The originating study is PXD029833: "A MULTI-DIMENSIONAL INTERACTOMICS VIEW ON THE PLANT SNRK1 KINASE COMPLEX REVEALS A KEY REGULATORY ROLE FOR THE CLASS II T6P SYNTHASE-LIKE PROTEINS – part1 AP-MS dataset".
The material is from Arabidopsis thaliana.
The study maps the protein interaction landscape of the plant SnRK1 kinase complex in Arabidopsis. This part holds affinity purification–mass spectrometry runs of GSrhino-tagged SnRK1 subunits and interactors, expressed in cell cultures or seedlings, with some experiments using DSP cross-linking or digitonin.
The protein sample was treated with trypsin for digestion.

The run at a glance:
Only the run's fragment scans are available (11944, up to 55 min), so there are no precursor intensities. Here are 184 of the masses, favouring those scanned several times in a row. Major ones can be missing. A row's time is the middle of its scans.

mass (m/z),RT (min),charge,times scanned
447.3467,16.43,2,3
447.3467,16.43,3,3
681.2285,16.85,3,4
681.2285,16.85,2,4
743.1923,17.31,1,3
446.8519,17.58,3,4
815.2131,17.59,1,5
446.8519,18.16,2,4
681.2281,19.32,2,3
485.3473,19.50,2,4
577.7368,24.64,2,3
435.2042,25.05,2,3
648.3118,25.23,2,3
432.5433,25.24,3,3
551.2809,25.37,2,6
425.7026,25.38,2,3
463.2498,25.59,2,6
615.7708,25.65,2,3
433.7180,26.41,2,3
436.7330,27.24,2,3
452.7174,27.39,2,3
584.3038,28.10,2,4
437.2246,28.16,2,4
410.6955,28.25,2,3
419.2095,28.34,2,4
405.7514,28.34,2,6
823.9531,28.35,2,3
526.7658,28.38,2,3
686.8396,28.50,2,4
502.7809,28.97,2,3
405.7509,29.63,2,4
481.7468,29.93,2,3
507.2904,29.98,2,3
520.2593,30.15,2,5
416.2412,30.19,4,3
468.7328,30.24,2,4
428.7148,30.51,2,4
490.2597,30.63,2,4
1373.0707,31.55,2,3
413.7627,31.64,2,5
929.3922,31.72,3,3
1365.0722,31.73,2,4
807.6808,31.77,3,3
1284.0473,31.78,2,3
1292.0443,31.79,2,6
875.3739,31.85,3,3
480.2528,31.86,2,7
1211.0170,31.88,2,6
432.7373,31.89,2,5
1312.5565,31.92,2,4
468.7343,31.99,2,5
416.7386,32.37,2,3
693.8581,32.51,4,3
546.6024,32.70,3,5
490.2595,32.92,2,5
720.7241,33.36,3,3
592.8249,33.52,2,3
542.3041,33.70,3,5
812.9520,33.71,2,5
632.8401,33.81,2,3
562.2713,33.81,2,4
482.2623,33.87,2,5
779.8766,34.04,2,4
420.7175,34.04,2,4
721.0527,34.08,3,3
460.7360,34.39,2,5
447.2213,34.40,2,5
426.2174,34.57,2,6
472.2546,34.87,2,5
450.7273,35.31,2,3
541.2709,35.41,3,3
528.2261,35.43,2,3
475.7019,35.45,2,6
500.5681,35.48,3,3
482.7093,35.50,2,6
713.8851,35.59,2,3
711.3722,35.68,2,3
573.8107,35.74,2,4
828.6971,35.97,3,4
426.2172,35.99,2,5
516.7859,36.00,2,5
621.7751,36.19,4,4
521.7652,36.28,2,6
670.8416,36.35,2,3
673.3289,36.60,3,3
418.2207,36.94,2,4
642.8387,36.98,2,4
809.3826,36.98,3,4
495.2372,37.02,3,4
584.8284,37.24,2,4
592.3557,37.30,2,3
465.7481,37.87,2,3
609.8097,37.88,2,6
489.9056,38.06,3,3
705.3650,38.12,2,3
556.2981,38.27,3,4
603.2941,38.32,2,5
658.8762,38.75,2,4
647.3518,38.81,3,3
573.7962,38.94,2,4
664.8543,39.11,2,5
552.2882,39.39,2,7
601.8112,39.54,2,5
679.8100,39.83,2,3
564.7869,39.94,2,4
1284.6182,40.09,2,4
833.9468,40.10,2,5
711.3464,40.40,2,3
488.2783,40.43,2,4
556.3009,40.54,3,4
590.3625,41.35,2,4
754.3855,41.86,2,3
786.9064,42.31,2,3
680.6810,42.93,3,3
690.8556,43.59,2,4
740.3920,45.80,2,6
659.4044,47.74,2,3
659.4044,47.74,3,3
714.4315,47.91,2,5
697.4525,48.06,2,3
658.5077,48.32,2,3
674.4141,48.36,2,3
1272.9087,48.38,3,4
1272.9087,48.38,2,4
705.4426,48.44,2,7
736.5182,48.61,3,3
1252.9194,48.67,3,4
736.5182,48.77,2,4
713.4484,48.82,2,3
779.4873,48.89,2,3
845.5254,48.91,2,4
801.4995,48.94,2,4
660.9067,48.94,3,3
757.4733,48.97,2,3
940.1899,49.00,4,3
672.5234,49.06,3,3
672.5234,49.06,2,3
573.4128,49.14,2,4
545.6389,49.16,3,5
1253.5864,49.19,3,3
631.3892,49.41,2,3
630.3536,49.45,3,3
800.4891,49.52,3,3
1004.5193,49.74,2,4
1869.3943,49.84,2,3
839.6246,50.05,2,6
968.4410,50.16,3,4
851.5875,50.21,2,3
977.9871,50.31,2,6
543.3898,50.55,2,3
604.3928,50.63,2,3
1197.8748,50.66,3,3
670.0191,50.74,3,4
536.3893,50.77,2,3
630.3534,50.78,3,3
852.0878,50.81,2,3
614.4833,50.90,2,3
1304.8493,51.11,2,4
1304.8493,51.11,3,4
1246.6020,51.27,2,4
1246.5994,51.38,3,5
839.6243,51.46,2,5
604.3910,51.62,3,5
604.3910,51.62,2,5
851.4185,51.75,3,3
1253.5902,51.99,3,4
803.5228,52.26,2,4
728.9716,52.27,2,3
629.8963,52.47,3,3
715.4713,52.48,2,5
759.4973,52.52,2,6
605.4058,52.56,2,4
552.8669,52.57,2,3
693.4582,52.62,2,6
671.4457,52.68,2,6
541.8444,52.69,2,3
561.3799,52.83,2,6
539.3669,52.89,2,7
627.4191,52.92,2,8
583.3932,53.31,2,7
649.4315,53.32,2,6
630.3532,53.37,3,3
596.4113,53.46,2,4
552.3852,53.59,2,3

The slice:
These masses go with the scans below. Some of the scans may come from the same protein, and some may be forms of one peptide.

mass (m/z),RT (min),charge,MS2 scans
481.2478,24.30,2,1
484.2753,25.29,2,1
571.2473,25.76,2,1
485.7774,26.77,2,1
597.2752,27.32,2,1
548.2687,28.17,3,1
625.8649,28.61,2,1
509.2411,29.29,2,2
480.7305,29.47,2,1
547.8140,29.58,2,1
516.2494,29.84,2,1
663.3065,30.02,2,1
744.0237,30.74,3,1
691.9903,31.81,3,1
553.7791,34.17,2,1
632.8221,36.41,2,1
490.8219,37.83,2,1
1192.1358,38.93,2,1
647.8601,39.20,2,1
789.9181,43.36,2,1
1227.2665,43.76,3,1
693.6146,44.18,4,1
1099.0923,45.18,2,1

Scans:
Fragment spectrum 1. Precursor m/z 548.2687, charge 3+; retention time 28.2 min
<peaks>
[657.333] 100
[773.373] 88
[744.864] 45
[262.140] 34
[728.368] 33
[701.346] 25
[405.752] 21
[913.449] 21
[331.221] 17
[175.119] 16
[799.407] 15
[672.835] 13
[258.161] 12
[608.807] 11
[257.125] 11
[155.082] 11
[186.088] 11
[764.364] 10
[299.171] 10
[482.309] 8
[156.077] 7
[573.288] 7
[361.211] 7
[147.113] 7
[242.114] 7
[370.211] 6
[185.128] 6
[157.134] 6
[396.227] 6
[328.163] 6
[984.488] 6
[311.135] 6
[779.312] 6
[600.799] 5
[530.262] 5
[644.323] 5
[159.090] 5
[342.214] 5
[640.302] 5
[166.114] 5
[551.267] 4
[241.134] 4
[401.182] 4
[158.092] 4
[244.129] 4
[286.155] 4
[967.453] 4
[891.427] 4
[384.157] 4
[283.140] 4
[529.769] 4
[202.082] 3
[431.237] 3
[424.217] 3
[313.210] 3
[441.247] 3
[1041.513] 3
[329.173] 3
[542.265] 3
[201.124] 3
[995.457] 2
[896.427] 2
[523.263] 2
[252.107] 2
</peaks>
Top candidate: PGSGGAASGQNEAIDRR
Est. probability: 0.99
Source protein: At2g32600/T26B15.16 (At2g32600, O80897)
Explained peaks: 155.08 = b2, 158.09 = y1-17, 166.11 = y2(2+), 175.12 = y1, 186.09 = GGA internal, 202.08 = GSG internal, 242.11 = b3, 257.13 = GGAA internal, 313.21 = y2-18, 331.22 = y2, 529.77 = y9(2+), 542.27 = precursor-18(3+), 573.29 = y10(2+), 608.81 = y11(2+), 644.32 = y12(2+), 672.84 = y13(2+), 701.35 = y14(2+), 744.86 = y15(2+), 764.36 = y16-18(2+), 773.37 = y16(2+), 984.49 = y8-17, 1041.51 = y9-17

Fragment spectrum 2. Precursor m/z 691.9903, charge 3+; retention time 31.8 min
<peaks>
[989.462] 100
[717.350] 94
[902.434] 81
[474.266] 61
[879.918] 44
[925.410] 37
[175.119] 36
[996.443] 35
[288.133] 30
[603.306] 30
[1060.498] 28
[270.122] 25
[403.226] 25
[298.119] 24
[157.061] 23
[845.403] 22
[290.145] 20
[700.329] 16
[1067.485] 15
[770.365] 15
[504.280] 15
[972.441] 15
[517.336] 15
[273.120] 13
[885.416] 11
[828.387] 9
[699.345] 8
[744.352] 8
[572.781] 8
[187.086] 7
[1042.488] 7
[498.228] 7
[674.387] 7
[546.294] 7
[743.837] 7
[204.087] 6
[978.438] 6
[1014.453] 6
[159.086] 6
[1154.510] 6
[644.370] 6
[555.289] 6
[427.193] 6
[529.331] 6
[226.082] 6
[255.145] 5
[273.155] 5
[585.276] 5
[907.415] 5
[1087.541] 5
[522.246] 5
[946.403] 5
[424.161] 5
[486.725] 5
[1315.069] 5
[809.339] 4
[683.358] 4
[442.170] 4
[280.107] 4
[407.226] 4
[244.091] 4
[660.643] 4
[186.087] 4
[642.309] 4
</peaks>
Top candidate: EWGSKPGSGGAASGQNEAIDR
Est. probability: 0.99
Source protein: At2g32600/T26B15.16 (At2g32600, O80897)
Explained peaks: 175.12 = y1, 186.09 = GQ internal, 226.08 = NE-18 internal, 244.09 = NE internal, 255.15 = GSK-18 internal, 273.12 = y2-17, 273.16 = GSK internal, 288.13 = a2, 290.15 = y2, 298.12 = b2-18, 403.23 = y3, 427.19 = PGSGGA internal, 442.17 = b4-18, 474.27 = y4, 486.73 = y9-17(2+), 522.25 = y10-17(2+), 603.31 = y5, 699.35 = y6-18, 700.33 = y6-17, 717.35 = y6, 743.84 = y16(2+), 828.39 = y7-17, 845.40 = y7, 879.92 = y19(2+), 885.42 = y8-17, 902.43 = y8, 925.41 = b10-18, 972.44 = y9-17, 989.46 = y9, 996.44 = b11-18, 1014.45 = b11, 1042.49 = y10-18, 1060.50 = y10, 1067.49 = b12-18, 1154.51 = b13-18

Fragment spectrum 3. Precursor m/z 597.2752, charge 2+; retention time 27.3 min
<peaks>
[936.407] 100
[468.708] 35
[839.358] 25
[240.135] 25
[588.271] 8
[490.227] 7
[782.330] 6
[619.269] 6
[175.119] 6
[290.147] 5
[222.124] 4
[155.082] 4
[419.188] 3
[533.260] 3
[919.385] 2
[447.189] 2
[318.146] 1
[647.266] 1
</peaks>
Top candidate: EKPGYEAEDR
Est. probability: 0.99
Source protein: Serine/arginine-rich SC35-like splicing factor SCL30 (SCL30, Q8L3X8)
Explained peaks: 155.08 = PG internal, 175.12 = y1, 240.14 = b2-18, 290.15 = y2, 318.15 = PGY internal, 419.19 = y3, 447.19 = PGYE internal, 468.71 = y8(2+), 490.23 = y4, 588.27 = precursor-18(2+), 619.27 = y5, 647.27 = PGYEAE internal, 782.33 = y6, 839.36 = y7, 919.39 = y8-17, 936.41 = y8

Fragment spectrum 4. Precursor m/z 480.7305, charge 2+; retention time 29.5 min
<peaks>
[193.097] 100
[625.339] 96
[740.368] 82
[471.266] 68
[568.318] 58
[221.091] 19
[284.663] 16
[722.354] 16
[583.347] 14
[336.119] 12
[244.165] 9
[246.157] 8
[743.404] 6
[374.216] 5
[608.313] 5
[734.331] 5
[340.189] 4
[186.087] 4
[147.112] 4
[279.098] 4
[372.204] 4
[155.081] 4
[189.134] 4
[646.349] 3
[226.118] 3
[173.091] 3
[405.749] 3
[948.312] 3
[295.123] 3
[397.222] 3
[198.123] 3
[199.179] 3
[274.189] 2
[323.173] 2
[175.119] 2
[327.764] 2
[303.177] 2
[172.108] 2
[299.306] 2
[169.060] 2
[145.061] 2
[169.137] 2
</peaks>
Top candidate: GYDGPPQGR[+14.0157]
Est. probability: 0.90
Source protein: DNA/RNA-binding protein Alba-like domain-containing protein (AN1_LOCUS6637, A0A654EPD5)
Explained peaks: 155.08 = GP internal, 172.11 = y1-17, 186.09 = QG internal, 189.13 = y1, 193.10 = a2, 198.12 = PQ-28 internal, 221.09 = b2, 226.12 = PQ internal, 246.16 = y2, 279.10 = YD internal, 284.66 = y5(2+), 323.17 = PPQ internal, 336.12 = b3, 374.22 = y3, 471.27 = y4, 568.32 = y5, 608.31 = y6-17, 625.34 = y6, 722.35 = y7-18, 740.37 = y7

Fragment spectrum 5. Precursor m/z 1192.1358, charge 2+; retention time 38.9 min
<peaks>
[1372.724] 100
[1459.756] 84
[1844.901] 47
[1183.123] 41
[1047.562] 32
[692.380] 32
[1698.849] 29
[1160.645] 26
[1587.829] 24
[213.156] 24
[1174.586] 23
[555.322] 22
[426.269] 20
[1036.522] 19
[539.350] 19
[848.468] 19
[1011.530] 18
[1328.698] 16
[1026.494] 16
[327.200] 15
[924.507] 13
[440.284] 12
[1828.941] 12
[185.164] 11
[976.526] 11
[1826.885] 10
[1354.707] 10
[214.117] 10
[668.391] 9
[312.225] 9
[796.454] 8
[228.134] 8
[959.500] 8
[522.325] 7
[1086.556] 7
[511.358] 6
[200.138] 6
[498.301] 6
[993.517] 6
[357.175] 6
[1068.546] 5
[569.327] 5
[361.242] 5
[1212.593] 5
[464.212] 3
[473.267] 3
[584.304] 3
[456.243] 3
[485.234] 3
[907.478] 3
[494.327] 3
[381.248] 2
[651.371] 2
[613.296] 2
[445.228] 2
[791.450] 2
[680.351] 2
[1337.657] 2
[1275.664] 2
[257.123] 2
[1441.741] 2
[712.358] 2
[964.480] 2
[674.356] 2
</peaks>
Top candidate: VLVNIEQQSPDIAQGVHGHLTK
Est. probability: 0.99
Source protein: S-adenosylmethionine synthase 4 (METK4, Q9LUT2) (or a close relative)
Explained peaks: 185.16 = a2, 200.14 = NI-28 internal, 213.16 = b2, 214.12 = VN internal, 228.13 = NI internal, 257.12 = QQ internal, 312.23 = b3, 327.20 = LVN internal, 357.18 = NIE internal, 361.24 = y3, 426.27 = b4, 440.28 = LVNI internal, 445.23 = HGHL internal, 456.24 = VNIE internal, 485.23 = NIEQ internal, 498.30 = y4, 511.36 = a5, 522.33 = b5-17, 539.35 = b5, 555.32 = y5, 651.37 = b6-17, 668.39 = b6, 692.38 = y6, 791.45 = y7, 796.45 = b7, 848.47 = y8, 907.48 = b8-17, 924.51 = b8, 959.50 = y9-17, 976.53 = y9, 993.52 = b9-18, 1011.53 = b9, 1036.52 = y19(2+), 1047.56 = y10, 1068.55 = b20(2+), 1160.65 = y11, 1183.12 = precursor-18(2+), 1275.66 = y12, 1354.71 = y13-18, 1372.72 = y13, 1441.74 = y14-18, 1459.76 = y14, 1587.83 = y15, 1698.85 = y16-17, 1826.89 = y17-18, 1828.94 = b17, 1844.90 = y17

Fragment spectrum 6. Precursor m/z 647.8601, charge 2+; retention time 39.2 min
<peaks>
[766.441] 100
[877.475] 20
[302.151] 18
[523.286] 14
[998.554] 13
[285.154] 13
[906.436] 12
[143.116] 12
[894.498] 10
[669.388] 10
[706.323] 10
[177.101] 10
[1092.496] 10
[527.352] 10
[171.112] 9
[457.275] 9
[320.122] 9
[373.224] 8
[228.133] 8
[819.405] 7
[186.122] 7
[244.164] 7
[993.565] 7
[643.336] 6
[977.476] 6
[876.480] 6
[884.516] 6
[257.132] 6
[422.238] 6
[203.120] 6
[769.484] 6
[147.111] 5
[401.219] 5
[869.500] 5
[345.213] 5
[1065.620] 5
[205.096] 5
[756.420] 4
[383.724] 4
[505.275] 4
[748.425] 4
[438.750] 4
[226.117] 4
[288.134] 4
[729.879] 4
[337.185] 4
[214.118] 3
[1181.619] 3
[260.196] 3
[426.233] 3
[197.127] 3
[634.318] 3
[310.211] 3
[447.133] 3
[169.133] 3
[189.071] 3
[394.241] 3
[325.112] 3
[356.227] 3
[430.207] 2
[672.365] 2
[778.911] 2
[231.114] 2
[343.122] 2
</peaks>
Top candidate: LGMVQPPQVTPK
Est. probability: 0.99
Source protein: ESP1 (AXX17_At1g68120, A0A178W8Y4)
Explained peaks: 143.12 = a2, 147.11 = y1, 171.11 = b2, 203.12 = MV-28 internal, 226.12 = QP internal, 228.13 = VQ internal, 231.11 = MV internal, 244.16 = y2, 288.13 = GMV internal, 302.15 = b3, 345.21 = y3, 373.22 = a4, 383.72 = y7(2+), 401.22 = b4, 422.24 = VQPP internal, 426.23 = PQVT internal, 438.75 = y8-18(2+), 523.29 = PPQVT internal, 669.39 = y6, 748.43 = y7-18, 766.44 = y7, 876.48 = y8-18, 877.48 = y8-17, 894.50 = y8, 993.57 = y9, 1181.62 = y11
Further peaks fit a co-eluting peptide: GFDASLSEDDIK, charge 2, m/z 648.80; its peaks: 205.10 = b2, 260.20 = y2, 320.12 = b3, 706.32 = y6, 819.41 = y7, 906.44 = y8, 977.48 = y9, 1092.50 = y10

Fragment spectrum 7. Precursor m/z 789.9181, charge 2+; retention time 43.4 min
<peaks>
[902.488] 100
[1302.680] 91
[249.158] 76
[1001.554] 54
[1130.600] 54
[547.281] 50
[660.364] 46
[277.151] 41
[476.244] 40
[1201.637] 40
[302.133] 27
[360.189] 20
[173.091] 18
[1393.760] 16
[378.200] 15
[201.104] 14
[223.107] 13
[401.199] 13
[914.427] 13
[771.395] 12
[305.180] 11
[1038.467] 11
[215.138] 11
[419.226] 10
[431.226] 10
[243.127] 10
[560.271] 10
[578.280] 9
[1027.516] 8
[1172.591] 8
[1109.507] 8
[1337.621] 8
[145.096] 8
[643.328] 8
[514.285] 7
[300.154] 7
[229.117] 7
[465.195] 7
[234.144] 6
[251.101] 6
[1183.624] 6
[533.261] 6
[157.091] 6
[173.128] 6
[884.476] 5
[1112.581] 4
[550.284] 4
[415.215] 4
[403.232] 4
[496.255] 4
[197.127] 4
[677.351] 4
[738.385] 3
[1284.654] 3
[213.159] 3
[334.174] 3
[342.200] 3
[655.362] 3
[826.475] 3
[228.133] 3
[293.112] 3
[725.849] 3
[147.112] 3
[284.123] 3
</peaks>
Top candidate: YLTAEVLELAGNASK
Est. probability: 0.99
Source protein: Histone H2A variant 1 (H2AV, O23628) (or a close relative)
Explained peaks: 145.10 = TA-28 internal, 147.11 = y1, 173.09 = TA internal, 197.13 = LT-18 internal, 213.16 = VL internal, 215.14 = LT internal, 229.12 = EV internal, 234.14 = y2, 249.16 = a2, 277.15 = b2, 284.12 = TAE-18 internal, 300.15 = AEV internal, 302.13 = TAE internal, 305.18 = y3, 342.20 = EVL internal, 360.19 = b3-18, 378.20 = b3, 401.20 = TAEV internal, 415.22 = LTAE internal, 419.23 = y4, 431.23 = b4-18, 476.24 = y5, 547.28 = y6, 550.28 = a5, 560.27 = b5-18, 578.28 = b5, 643.33 = y13-17(2+), 660.36 = y7, 677.35 = b6, 771.40 = y8-18, 884.48 = y9-18, 902.49 = y9, 1001.55 = y10, 1112.58 = y11-18, 1130.60 = y11, 1183.62 = y12-18, 1201.64 = y12, 1302.68 = y13

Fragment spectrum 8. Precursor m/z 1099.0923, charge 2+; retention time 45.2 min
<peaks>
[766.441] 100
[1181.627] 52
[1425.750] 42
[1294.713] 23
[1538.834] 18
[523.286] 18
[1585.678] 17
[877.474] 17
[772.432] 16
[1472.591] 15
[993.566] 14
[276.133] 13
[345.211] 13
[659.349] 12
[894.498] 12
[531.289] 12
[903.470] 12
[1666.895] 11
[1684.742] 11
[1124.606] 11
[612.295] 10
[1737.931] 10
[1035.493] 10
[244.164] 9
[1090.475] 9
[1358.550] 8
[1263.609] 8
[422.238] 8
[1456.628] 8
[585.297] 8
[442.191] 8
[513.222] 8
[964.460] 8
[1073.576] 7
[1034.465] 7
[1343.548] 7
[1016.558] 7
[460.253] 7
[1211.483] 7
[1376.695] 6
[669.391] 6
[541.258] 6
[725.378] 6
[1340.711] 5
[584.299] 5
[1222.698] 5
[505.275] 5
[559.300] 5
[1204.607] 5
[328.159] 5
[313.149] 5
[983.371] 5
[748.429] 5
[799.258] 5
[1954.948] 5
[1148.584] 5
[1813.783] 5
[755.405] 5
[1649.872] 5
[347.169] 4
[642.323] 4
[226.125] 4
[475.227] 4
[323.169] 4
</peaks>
Compared with scan 6, the neutral mass is about 902.46 Da heavier. Shared peaks include scan 6's y2, y3, y6, y7, y8, y9 and y11. Moved by the same mass: that scan's b2 to 1073.58 (b10 here), b3 to 1204.61 (b11 here).
Top candidate: ALFQAQIMLGMVQPPQVTPK
Est. probability: 0.99
Source protein: ESP1 (AXX17_At1g68120, A0A178W8Y4)
Explained peaks: 244.16 = y2, 276.13 = FQ internal, 323.17 = QPP internal, 328.16 = QAQ internal, 345.21 = y3, 347.17 = FQA internal, 422.24 = VQPP internal, 460.25 = b4, 475.23 = FQAQ internal, 523.29 = PPQVT internal, 531.29 = b5, 642.32 = b6-17, 659.35 = b6, 669.39 = y6, 748.43 = y7-18, 755.41 = b7-17, 766.44 = y7, 772.43 = b7, 877.47 = y8-17, 894.50 = y8, 903.47 = b8, 993.57 = y9, 1016.56 = b9, 1073.58 = b10, 1124.61 = y10, 1181.63 = y11, 1204.61 = b11, 1294.71 = y12, 1425.75 = y13, 1538.83 = y14, 1649.87 = y15-17, 1666.90 = y15, 1737.93 = y16

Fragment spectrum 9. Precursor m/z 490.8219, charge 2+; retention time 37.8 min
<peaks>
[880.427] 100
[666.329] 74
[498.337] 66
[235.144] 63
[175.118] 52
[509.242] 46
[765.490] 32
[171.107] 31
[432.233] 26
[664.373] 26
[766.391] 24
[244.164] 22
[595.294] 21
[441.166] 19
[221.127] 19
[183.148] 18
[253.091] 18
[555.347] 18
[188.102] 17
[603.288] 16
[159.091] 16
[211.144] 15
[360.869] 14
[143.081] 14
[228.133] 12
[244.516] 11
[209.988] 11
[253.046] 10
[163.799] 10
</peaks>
Top candidate: unidentified

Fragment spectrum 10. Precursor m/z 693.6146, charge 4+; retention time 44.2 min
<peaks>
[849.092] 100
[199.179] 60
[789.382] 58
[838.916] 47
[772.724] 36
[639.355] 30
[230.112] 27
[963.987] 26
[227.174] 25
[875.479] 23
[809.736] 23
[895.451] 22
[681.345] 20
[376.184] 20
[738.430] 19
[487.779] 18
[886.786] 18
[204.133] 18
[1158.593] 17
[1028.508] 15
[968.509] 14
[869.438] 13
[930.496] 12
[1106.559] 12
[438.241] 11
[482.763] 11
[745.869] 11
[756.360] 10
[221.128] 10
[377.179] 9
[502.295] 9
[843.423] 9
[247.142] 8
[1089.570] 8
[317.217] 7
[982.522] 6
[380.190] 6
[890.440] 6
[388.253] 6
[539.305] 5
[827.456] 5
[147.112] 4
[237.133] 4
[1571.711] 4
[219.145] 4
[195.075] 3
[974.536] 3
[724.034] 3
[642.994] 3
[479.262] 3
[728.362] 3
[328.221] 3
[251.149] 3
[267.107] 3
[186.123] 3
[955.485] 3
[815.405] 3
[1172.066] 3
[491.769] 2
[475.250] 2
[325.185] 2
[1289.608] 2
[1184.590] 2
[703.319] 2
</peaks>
Top candidate: LLTQFLEHLVSEGSQDVHVHNALGK
Est. probability: 0.99
Source protein: Clathrin heavy chain 2 (CHC2, Q0WLB5) (or a close relative)
Explained peaks: 147.11 = y1, 186.12 = y2-18, 199.18 = a2, 204.13 = y2, 227.17 = b2, 230.11 = TQ internal, 237.13 = VH internal, 251.15 = HL internal, 267.11 = EH internal, 317.22 = y3, 328.22 = b3, 377.18 = TQF internal, 380.19 = LEH internal, 388.25 = y4, 438.24 = y8(2+), 479.26 = y9-17(2+), 482.76 = b8-18(2+), 487.78 = y9(2+), 491.77 = b8(2+), 502.30 = y5, 539.31 = b9-18(2+), 639.36 = y6, 642.99 = y18(3+), 681.35 = y13(2+), 745.87 = y14(2+), 772.72 = y21(3+), 789.38 = y15(2+), 815.41 = y22(3+), 827.46 = b7-18, 838.92 = y16(2+), 849.09 = y23(3+), 875.48 = y8, 886.79 = y24(3+), 890.44 = b16-18(2+), 895.45 = y17(2+), 963.99 = y18(2+), 982.52 = b8, 1028.51 = y19(2+), 1089.57 = y10, 1158.59 = y21(2+)

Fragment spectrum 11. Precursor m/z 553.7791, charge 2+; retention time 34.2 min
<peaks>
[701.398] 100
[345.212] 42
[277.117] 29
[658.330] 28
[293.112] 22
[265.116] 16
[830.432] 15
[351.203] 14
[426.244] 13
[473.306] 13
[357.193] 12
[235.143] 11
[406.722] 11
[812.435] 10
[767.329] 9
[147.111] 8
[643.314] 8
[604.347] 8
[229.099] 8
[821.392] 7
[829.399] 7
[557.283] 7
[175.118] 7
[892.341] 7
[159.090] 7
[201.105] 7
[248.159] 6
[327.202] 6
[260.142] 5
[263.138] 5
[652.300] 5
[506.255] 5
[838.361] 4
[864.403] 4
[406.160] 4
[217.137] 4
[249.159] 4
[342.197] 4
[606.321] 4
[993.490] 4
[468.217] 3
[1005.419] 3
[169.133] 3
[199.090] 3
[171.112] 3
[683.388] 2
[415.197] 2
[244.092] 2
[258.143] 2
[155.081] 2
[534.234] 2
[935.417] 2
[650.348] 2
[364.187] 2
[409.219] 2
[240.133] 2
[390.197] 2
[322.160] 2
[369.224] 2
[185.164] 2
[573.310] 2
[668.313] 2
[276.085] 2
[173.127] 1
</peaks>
Top candidate: [+42.0106]-AYEPMKPTK
Est. probability: 0.99
Source protein: Small ribosomal subunit protein uS10y (RPS20B, Q9STY6)
Explained peaks: 147.11 = y1, 201.11 = PM-28 internal, 229.10 = PM internal, 248.16 = y2, 260.14 = MK internal, 265.12 = YE-28 internal, 277.12 = b2, 293.11 = YE internal, 327.20 = y3-18, 342.20 = y6-18(2+), 345.21 = y3, 351.20 = y6(2+), 357.19 = PMK internal, 406.16 = b3, 406.72 = y7-18(2+), 473.31 = y4, 604.35 = y5, 683.39 = y6-18, 701.40 = y6, 812.44 = y7-18, 830.43 = y7

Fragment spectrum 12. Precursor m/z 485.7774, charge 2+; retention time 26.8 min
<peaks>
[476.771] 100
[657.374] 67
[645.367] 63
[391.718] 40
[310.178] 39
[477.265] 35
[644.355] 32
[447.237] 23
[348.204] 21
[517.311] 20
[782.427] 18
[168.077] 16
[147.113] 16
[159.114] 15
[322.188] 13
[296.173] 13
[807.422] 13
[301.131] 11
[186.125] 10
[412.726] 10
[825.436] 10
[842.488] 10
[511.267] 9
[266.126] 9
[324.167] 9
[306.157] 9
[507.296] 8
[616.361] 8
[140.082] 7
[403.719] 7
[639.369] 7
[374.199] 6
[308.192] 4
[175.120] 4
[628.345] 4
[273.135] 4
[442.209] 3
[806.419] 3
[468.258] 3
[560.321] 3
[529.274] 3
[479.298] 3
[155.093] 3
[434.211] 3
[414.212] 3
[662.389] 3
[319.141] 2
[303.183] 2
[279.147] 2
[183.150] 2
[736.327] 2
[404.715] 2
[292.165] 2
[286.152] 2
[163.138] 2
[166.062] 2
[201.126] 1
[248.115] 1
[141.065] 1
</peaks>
Top candidate: QGKPLHYK
Est. probability: 0.99
Source protein: Peptidyl-prolyl cis-trans isomerase CYP19-1 (CYP19-1, Q38900)
Explained peaks: 147.11 = y1, 168.08 = b2-18, 186.13 = GK internal, 273.14 = HY-28 internal, 292.17 = y2-18, 296.17 = b3-18, 301.13 = HY internal, 310.18 = y2, 322.19 = b6-18(2+), 348.20 = PLH internal, 403.72 = b7-18(2+), 412.73 = b7(2+), 414.21 = LHY internal, 447.24 = y3, 476.77 = precursor-18(2+), 477.27 = precursor-17(2+), 507.30 = b5-17, 511.27 = PLHY internal, 560.32 = y4, 644.36 = b6-17, 657.37 = y5, 807.42 = b7-17, 842.49 = y7
Further peaks fit a co-eluting peptide: SVHQTIQR, charge 2, m/z 484.77; its peaks: 175.12 = y1, 324.17 = b3, 517.31 = y4, 645.37 = y5, 782.43 = y6

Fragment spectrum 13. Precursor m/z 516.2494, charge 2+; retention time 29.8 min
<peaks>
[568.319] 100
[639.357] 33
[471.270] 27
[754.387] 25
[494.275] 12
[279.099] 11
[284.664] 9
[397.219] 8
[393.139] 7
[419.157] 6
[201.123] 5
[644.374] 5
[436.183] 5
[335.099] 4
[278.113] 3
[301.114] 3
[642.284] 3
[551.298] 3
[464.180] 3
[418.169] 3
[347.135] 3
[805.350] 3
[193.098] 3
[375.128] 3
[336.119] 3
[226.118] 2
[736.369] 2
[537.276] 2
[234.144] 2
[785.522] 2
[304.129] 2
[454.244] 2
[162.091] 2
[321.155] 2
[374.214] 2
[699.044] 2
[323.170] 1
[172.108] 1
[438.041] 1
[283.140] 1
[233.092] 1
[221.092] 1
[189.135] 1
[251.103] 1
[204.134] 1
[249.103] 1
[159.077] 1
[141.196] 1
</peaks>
Top candidate: GGYDAPPQGR[+14.0157]
Est. probability: 0.90
Source protein: DNA/RNA-binding protein Alba-like domain-containing protein (AN1_LOCUS6637, A0A654EPD5)
Explained peaks: 172.11 = y1-17, 189.14 = y1, 193.10 = GY-28 internal, 221.09 = GY internal, 226.12 = PQ internal, 251.10 = YD-28 internal, 278.11 = b3, 279.10 = YD internal, 283.14 = PQG internal, 284.66 = y5(2+), 323.17 = PPQ internal, 336.12 = GYD internal, 374.21 = y3, 375.13 = b4-18, 393.14 = b4, 436.18 = a5, 454.24 = y4-17, 464.18 = b5, 471.27 = y4, 551.30 = y5-17, 568.32 = y5, 639.36 = y6, 736.37 = y7-18, 754.39 = y7

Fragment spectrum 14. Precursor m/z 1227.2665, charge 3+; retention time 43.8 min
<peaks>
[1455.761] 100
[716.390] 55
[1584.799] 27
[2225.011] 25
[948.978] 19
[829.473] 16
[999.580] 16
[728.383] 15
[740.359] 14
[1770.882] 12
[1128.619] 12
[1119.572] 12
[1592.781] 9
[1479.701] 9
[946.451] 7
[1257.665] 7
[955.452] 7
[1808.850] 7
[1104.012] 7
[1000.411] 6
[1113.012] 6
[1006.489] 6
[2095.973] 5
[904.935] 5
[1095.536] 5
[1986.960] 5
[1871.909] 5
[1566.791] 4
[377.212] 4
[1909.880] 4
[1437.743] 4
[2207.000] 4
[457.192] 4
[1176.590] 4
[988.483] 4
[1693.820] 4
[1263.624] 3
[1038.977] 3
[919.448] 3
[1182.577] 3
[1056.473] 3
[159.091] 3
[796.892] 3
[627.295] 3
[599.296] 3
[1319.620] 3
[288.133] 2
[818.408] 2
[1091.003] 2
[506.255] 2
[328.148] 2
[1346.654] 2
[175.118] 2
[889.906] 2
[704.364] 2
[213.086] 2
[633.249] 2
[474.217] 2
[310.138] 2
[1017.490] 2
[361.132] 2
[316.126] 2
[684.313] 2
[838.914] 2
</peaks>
Top candidate: IPDLHQNTSIGSTDITDTWEPTEEGLLPLETTR
Est. probability: 0.99
Source protein: DNA/RNA-binding protein Alba-like domain-containing protein (AN1_LOCUS6637, A0A654EPD5)
Explained peaks: 159.09 = imm. W, 175.12 = y1, 213.09 = PD internal, 288.13 = TW internal, 310.14 = EPT-18 internal, 316.13 = WE internal, 328.15 = EPT internal, 361.13 = GSTD internal, 377.21 = y3, 457.19 = EPTE internal, 506.26 = y4, 627.30 = PTEEGL internal, 704.36 = b6, 716.39 = y6, 728.38 = y13(2+), 740.36 = b14(2+), 796.89 = b15(2+), 818.41 = b7, 829.47 = y7, 838.91 = b16-17(2+), 904.94 = b17(2+), 919.45 = b8, 946.45 = b18-18(2+), 955.45 = b18(2+), 988.48 = b9-18, 999.58 = y9, 1006.49 = b9, 1104.01 = b20-18(2+), 1113.01 = b20(2+), 1119.57 = b10, 1128.62 = y10, 1176.59 = b11, 1257.67 = y11, 1263.62 = b12, 1346.65 = b13-18, 1437.74 = y13-18, 1455.76 = y13, 1479.70 = b14, 1566.79 = y14-18, 1584.80 = y14, 1592.78 = b15, 1693.82 = b16, 1770.88 = y15, 1808.85 = b17, 1871.91 = y16, 1909.88 = b18, 1986.96 = y17, 2095.97 = b19, 2207.00 = b20-18, 2225.01 = b20

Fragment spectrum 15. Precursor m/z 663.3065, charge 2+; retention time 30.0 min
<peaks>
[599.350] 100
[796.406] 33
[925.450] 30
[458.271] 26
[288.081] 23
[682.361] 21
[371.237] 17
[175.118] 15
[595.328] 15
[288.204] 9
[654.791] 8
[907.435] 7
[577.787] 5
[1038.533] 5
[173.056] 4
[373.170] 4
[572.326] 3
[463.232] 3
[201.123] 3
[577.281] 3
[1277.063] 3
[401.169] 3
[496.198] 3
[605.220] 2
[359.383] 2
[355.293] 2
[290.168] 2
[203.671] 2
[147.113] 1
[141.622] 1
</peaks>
Top candidate: GDDLENSHSPVR
Est. probability: 0.99
Source protein: Uncharacterized protein F15G16.80 (F15G16.80, Q9M369)
Explained peaks: 173.06 = b2, 175.12 = y1, 288.08 = b3, 371.24 = y3, 373.17 = a4, 401.17 = b4, 458.27 = y4, 463.23 = y8(2+), 577.28 = y10(2+), 595.33 = y5, 654.79 = precursor-17(2+), 682.36 = y6, 796.41 = y7, 907.44 = y8-18, 925.45 = y8, 1038.53 = y9

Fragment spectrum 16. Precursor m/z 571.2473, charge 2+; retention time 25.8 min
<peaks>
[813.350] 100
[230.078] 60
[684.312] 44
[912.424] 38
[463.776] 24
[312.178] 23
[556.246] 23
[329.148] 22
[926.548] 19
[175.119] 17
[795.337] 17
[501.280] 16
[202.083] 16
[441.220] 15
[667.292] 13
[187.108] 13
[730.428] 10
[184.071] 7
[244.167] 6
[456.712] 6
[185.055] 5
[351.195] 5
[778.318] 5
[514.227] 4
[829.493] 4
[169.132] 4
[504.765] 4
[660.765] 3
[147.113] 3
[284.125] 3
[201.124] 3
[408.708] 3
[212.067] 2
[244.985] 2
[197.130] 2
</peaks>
Top candidate: NDVEQDEHR
Est. probability: 0.99
Source protein: Protein LEO1 homolog (VIP4, Q9FNQ0)
Explained peaks: 175.12 = y1, 202.08 = a2, 212.07 = b2-18, 230.08 = b2, 312.18 = y2, 329.15 = b3, 441.22 = y3, 456.71 = y7(2+), 514.23 = y8(2+), 556.25 = y4, 684.31 = y5, 795.34 = y6-18, 813.35 = y6, 912.42 = y7

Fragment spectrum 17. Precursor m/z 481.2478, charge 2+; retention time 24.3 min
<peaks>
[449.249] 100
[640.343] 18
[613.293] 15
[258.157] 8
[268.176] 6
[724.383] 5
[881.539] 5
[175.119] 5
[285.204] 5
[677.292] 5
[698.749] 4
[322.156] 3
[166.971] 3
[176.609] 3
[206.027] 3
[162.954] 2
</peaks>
Top candidate: KRPEEM[+15.9949]R
Est. probability: 0.95
Source protein: Serine/arginine-rich SC35-like splicing factor SCL30 (SCL30, Q8L3X8)
Explained peaks: 175.12 = y1, 258.16 = y2-64, 268.18 = b2-17, 285.20 = b2, 322.16 = y2, 449.25 = precursor-64(2+), 613.29 = y5-64, 640.34 = b5, 677.29 = y5

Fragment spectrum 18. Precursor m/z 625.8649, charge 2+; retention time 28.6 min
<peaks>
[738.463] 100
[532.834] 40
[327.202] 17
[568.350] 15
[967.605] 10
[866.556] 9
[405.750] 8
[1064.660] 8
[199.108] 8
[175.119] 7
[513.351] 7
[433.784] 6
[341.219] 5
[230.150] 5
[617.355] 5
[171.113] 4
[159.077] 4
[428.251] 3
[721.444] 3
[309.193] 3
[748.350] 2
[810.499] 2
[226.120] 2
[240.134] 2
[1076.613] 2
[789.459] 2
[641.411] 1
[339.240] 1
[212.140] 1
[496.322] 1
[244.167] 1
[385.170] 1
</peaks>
Top candidate: DAPTKPQPLKR
Est. probability: 0.99
Source protein: At2g32600/T26B15.16 (At2g32600, O80897)
Explained peaks: 159.08 = a2, 171.11 = PT-28 internal, 175.12 = y1, 199.11 = PT internal, 212.14 = TK-18 internal, 226.12 = PQ internal, 230.15 = TK internal, 309.19 = PTK-18 internal, 327.20 = PTK internal, 339.24 = PLK internal, 385.17 = b4, 433.78 = y7(2+), 496.32 = y4-17, 513.35 = y4, 532.83 = y9(2+), 568.35 = y10(2+), 617.36 = precursor-17(2+), 641.41 = y5, 721.44 = y6-17, 738.46 = y6, 866.56 = y7, 967.61 = y8, 1064.66 = y9, 1076.61 = b10

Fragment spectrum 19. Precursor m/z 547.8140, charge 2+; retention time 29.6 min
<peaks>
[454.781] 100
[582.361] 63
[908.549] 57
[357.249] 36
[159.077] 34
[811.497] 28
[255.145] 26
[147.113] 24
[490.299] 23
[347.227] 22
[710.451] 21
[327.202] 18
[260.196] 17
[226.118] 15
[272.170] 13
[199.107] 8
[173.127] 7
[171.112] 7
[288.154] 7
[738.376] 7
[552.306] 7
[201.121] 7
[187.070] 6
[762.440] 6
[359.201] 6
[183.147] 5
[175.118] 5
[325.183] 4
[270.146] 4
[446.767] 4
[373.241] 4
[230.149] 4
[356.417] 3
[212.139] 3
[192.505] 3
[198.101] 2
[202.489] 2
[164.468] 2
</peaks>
Relative to scan 18, this peptide measures about 156.10 Da lighter. Moved by the same mass: that scan's y4 to 357.25 (y3 here), y6 to 582.36 (y5 here), y7 to 710.45 (y6 here), y8 to 811.50 (y7 here), y9 to 908.55 (y8 here).
Top candidate: DAPTKPQPLK
Est. probability: 0.99
Source protein: At2g32600/T26B15.16 (At2g32600, O80897)
Explained peaks: 147.11 = y1, 159.08 = a2, 171.11 = PT-28 internal, 187.07 = b2, 199.11 = PT internal, 212.14 = TK-18 internal, 226.12 = PQ internal, 230.15 = TK internal, 260.20 = y2, 270.15 = APT internal, 327.20 = PTK internal, 357.25 = y3, 454.78 = y8(2+), 490.30 = y9(2+), 582.36 = y5, 710.45 = y6, 738.38 = b7, 811.50 = y7, 908.55 = y8

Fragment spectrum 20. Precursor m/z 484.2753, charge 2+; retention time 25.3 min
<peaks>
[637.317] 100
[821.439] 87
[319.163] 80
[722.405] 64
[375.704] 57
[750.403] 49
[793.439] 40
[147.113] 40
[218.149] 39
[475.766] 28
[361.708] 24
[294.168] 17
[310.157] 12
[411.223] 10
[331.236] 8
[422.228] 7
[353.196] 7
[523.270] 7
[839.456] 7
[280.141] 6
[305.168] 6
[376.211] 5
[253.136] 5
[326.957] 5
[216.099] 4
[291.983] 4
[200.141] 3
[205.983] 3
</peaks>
Top candidate: RHQTNLAK
Est. probability: 0.99
Source protein: At2g32600/T26B15.16 (At2g32600, O80897)
Explained peaks: 147.11 = y1, 200.14 = y2-18, 216.10 = TN internal, 218.15 = y2, 253.14 = b4-18(2+), 294.17 = b2, 310.16 = b5-18(2+), 319.16 = b5(2+), 331.24 = y3, 375.70 = b6(2+), 411.22 = b7(2+), 422.23 = b3, 475.77 = precursor-17(2+), 523.27 = b4, 637.32 = b5, 722.41 = a6, 750.40 = b6, 793.44 = y7-18, 821.44 = b7

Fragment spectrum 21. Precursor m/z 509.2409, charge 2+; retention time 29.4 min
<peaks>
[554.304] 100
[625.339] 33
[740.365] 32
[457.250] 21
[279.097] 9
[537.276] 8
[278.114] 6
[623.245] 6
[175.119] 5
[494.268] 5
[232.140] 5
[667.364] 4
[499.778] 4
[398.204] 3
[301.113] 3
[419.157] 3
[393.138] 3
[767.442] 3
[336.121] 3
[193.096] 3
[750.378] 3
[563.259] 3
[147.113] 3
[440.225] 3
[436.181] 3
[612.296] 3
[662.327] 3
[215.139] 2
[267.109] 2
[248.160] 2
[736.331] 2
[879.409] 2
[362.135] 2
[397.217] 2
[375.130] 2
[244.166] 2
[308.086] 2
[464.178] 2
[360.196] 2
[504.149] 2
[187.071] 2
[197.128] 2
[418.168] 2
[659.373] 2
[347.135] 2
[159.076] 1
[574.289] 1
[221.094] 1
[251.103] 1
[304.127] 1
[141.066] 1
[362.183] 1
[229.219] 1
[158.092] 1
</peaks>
Against scan 13, this peptide measures about 14.02 Da lighter. Recurring here: scan 13's b3, b4 and b5. Moved by the same mass: scan 13's y1 to 175.12, y3 to 360.20, y4 to 457.25, y5 to 554.30, y6 to 625.34.
Top candidate: GGYDAPPQGR
Est. probability: 0.99
Source protein: DNA/RNA-binding protein Alba-like domain-containing protein (AN1_LOCUS6637, A0A654EPD5)
Explained peaks: 158.09 = y1-17, 159.08 = DA-28 internal, 175.12 = y1, 187.07 = DA internal, 232.14 = y2, 251.10 = YD-28 internal, 278.11 = b3, 279.10 = YD internal, 336.12 = GYD internal, 360.20 = y3, 375.13 = b4-18, 393.14 = b4, 436.18 = a5, 440.23 = y4-17, 457.25 = y4, 464.18 = b5, 537.28 = y5-17, 554.30 = y5, 625.34 = y6, 740.37 = y7

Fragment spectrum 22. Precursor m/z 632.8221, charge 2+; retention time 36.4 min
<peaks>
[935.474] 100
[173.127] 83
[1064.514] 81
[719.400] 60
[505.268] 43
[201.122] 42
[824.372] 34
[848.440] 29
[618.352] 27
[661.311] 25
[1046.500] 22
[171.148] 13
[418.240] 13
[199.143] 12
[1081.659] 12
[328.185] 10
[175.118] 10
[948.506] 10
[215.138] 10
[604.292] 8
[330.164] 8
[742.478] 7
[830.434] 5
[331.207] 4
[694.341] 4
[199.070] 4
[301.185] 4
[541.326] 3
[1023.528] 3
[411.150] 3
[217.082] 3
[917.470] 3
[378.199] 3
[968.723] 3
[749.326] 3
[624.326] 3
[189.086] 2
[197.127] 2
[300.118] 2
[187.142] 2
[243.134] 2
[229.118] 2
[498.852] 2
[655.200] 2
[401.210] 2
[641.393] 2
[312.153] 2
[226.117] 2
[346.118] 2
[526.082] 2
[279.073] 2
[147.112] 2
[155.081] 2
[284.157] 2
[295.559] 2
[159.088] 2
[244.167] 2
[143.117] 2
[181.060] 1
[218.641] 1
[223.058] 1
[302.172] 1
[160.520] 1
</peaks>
Top candidate: SLESETLSSGVR
Est. probability: 0.99
Source protein: Uncharacterized protein F15G16.80 (F15G16.80, Q9M369)
Explained peaks: 173.13 = a2, 175.12 = y1, 187.14 = TL-28 internal, 189.09 = ES-28 internal, 197.13 = TL-18 internal, 199.07 = ES-18 internal, 201.12 = b2, 215.14 = TL internal, 217.08 = ES internal, 243.13 = LE internal, 302.17 = a3, 312.15 = b3-18, 330.16 = b3, 331.21 = y3, 401.21 = y4-17, 418.24 = y4, 505.27 = y5, 618.35 = y6, 719.40 = y7, 830.43 = y8-18, 848.44 = y8, 917.47 = y9-18, 935.47 = y9, 1046.50 = y10-18, 1064.51 = y10

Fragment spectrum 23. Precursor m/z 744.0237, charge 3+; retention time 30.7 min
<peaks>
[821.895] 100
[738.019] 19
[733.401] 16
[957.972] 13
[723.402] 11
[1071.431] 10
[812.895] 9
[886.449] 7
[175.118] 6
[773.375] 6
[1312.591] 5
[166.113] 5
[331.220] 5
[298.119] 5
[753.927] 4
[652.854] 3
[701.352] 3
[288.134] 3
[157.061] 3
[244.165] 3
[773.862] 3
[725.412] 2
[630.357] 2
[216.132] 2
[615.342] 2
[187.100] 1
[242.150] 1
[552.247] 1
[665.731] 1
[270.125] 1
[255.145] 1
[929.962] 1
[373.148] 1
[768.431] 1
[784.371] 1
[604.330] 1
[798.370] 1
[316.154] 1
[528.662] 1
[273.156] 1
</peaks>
Against scan 2, the neutral mass is about 156.10 Da heavier. Recurring here: that scan's y1. Shifted by that mass, divided by the ion's charge: scan 2's y4 to 630.36 (y5 here), y16(2+) to 821.90 (y17(2+) here), y19(2+) to 957.97 (y20(2+) here).
Top candidate: EWGSKPGSGGAASGQNEAIDRR
Est. probability: 0.90
Source protein: At2g32600/T26B15.16 (At2g32600, O80897)
Explained peaks: 166.11 = y2(2+), 175.12 = y1, 216.13 = SK internal, 255.15 = GSK-18 internal, 273.16 = GSK internal, 288.13 = a2, 298.12 = b2-18, 331.22 = y2, 373.15 = b3, 630.36 = y5, 701.35 = y14(2+), 738.02 = precursor-18(3+), 773.38 = y16(2+), 812.90 = y17-18(2+), 821.90 = y17(2+), 957.97 = y20(2+)

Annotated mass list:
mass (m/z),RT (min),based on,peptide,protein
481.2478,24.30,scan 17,KRPEEM[+15.9949]R,SCL30
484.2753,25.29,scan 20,RHQTNLAK,At2g32600/T26B15.16 (O80897)
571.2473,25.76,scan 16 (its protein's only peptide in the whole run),NDVEQDEHR,VIP4 (rests on one peptide)
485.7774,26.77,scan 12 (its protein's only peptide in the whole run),QGKPLHYK,CYP19-1 (rests on one peptide)
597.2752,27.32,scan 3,EKPGYEAEDR,SCL30
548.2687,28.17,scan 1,PGSGGAASGQNEAIDRR,At2g32600/T26B15.16 (O80897)
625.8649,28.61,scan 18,DAPTKPQPLKR,At2g32600/T26B15.16 (O80897)
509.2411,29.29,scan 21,GGYDAPPQGR,DNA/RNA-binding protein Alba-like domain-containing protein (A0A654EPD5)
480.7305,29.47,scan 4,GYDGPPQGR[+14.0157],DNA/RNA-binding protein Alba-like domain-containing protein (A0A654EPD5)
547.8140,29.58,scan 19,DAPTKPQPLK,At2g32600/T26B15.16 (O80897)
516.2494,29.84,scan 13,GGYDAPPQGR[+14.0157],DNA/RNA-binding protein Alba-like domain-containing protein (A0A654EPD5)
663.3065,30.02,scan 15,GDDLENSHSPVR,F15G16.80
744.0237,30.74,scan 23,EWGSKPGSGGAASGQNEAIDRR,At2g32600/T26B15.16 (O80897)
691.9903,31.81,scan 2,EWGSKPGSGGAASGQNEAIDR,At2g32600/T26B15.16 (O80897)
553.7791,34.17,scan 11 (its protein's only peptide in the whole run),[+42.0106]-AYEPMKPTK,RPS20B (rests on one peptide)
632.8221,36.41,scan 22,SLESETLSSGVR,F15G16.80
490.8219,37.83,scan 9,unlabelled,-
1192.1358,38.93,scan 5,VLVNIEQQSPDIAQGVHGHLTK,METK4 (or a close relative)
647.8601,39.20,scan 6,LGMVQPPQVTPK,ESP1 (A0A178W8Y4)
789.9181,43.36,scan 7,YLTAEVLELAGNASK,H2AV (or a close relative)
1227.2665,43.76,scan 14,IPDLHQNTSIGSTDITDTWEPTEEGLLPLETTR,DNA/RNA-binding protein Alba-like domain-containing protein (A0A654EPD5)
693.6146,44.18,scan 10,LLTQFLEHLVSEGSQDVHVHNALGK,CHC2 (or a close relative)
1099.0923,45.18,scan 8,ALFQAQIMLGMVQPPQVTPK,ESP1 (A0A178W8Y4)

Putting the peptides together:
- Scans 1, 2, 18, 19, 20 and 23: 6 peptides of At2g32600/T26B15.16 (At2g32600, O80897). These scans cover residues 4-25, 75-82 and 90-100 of its 277 residues.
- Scans 3 and 17: 2 peptides of Serine/arginine-rich SC35-like splicing factor SCL30 (SCL30, Q8L3X8). These scans cover residues 128-134 and 229-238 of its 262 residues.
- Scans 4, 13, 14 and 21: 3 peptides of DNA/RNA-binding protein Alba-like domain-containing protein (AN1_LOCUS6637, A0A654EPD5). These scans cover residues 71-103, 238-247 and 267-275 of its 350 residues.
- Scans 6 and 8: 2 peptides of ESP1 (AXX17_At1g68120, A0A178W8Y4). These scans cover residues 55-74 of its 388 residues.
- Scans 15 and 22: 2 peptides of Uncharacterized protein F15G16.80 (F15G16.80, Q9M369). These scans cover residues 539-550 and 765-776 of its 1388 residues.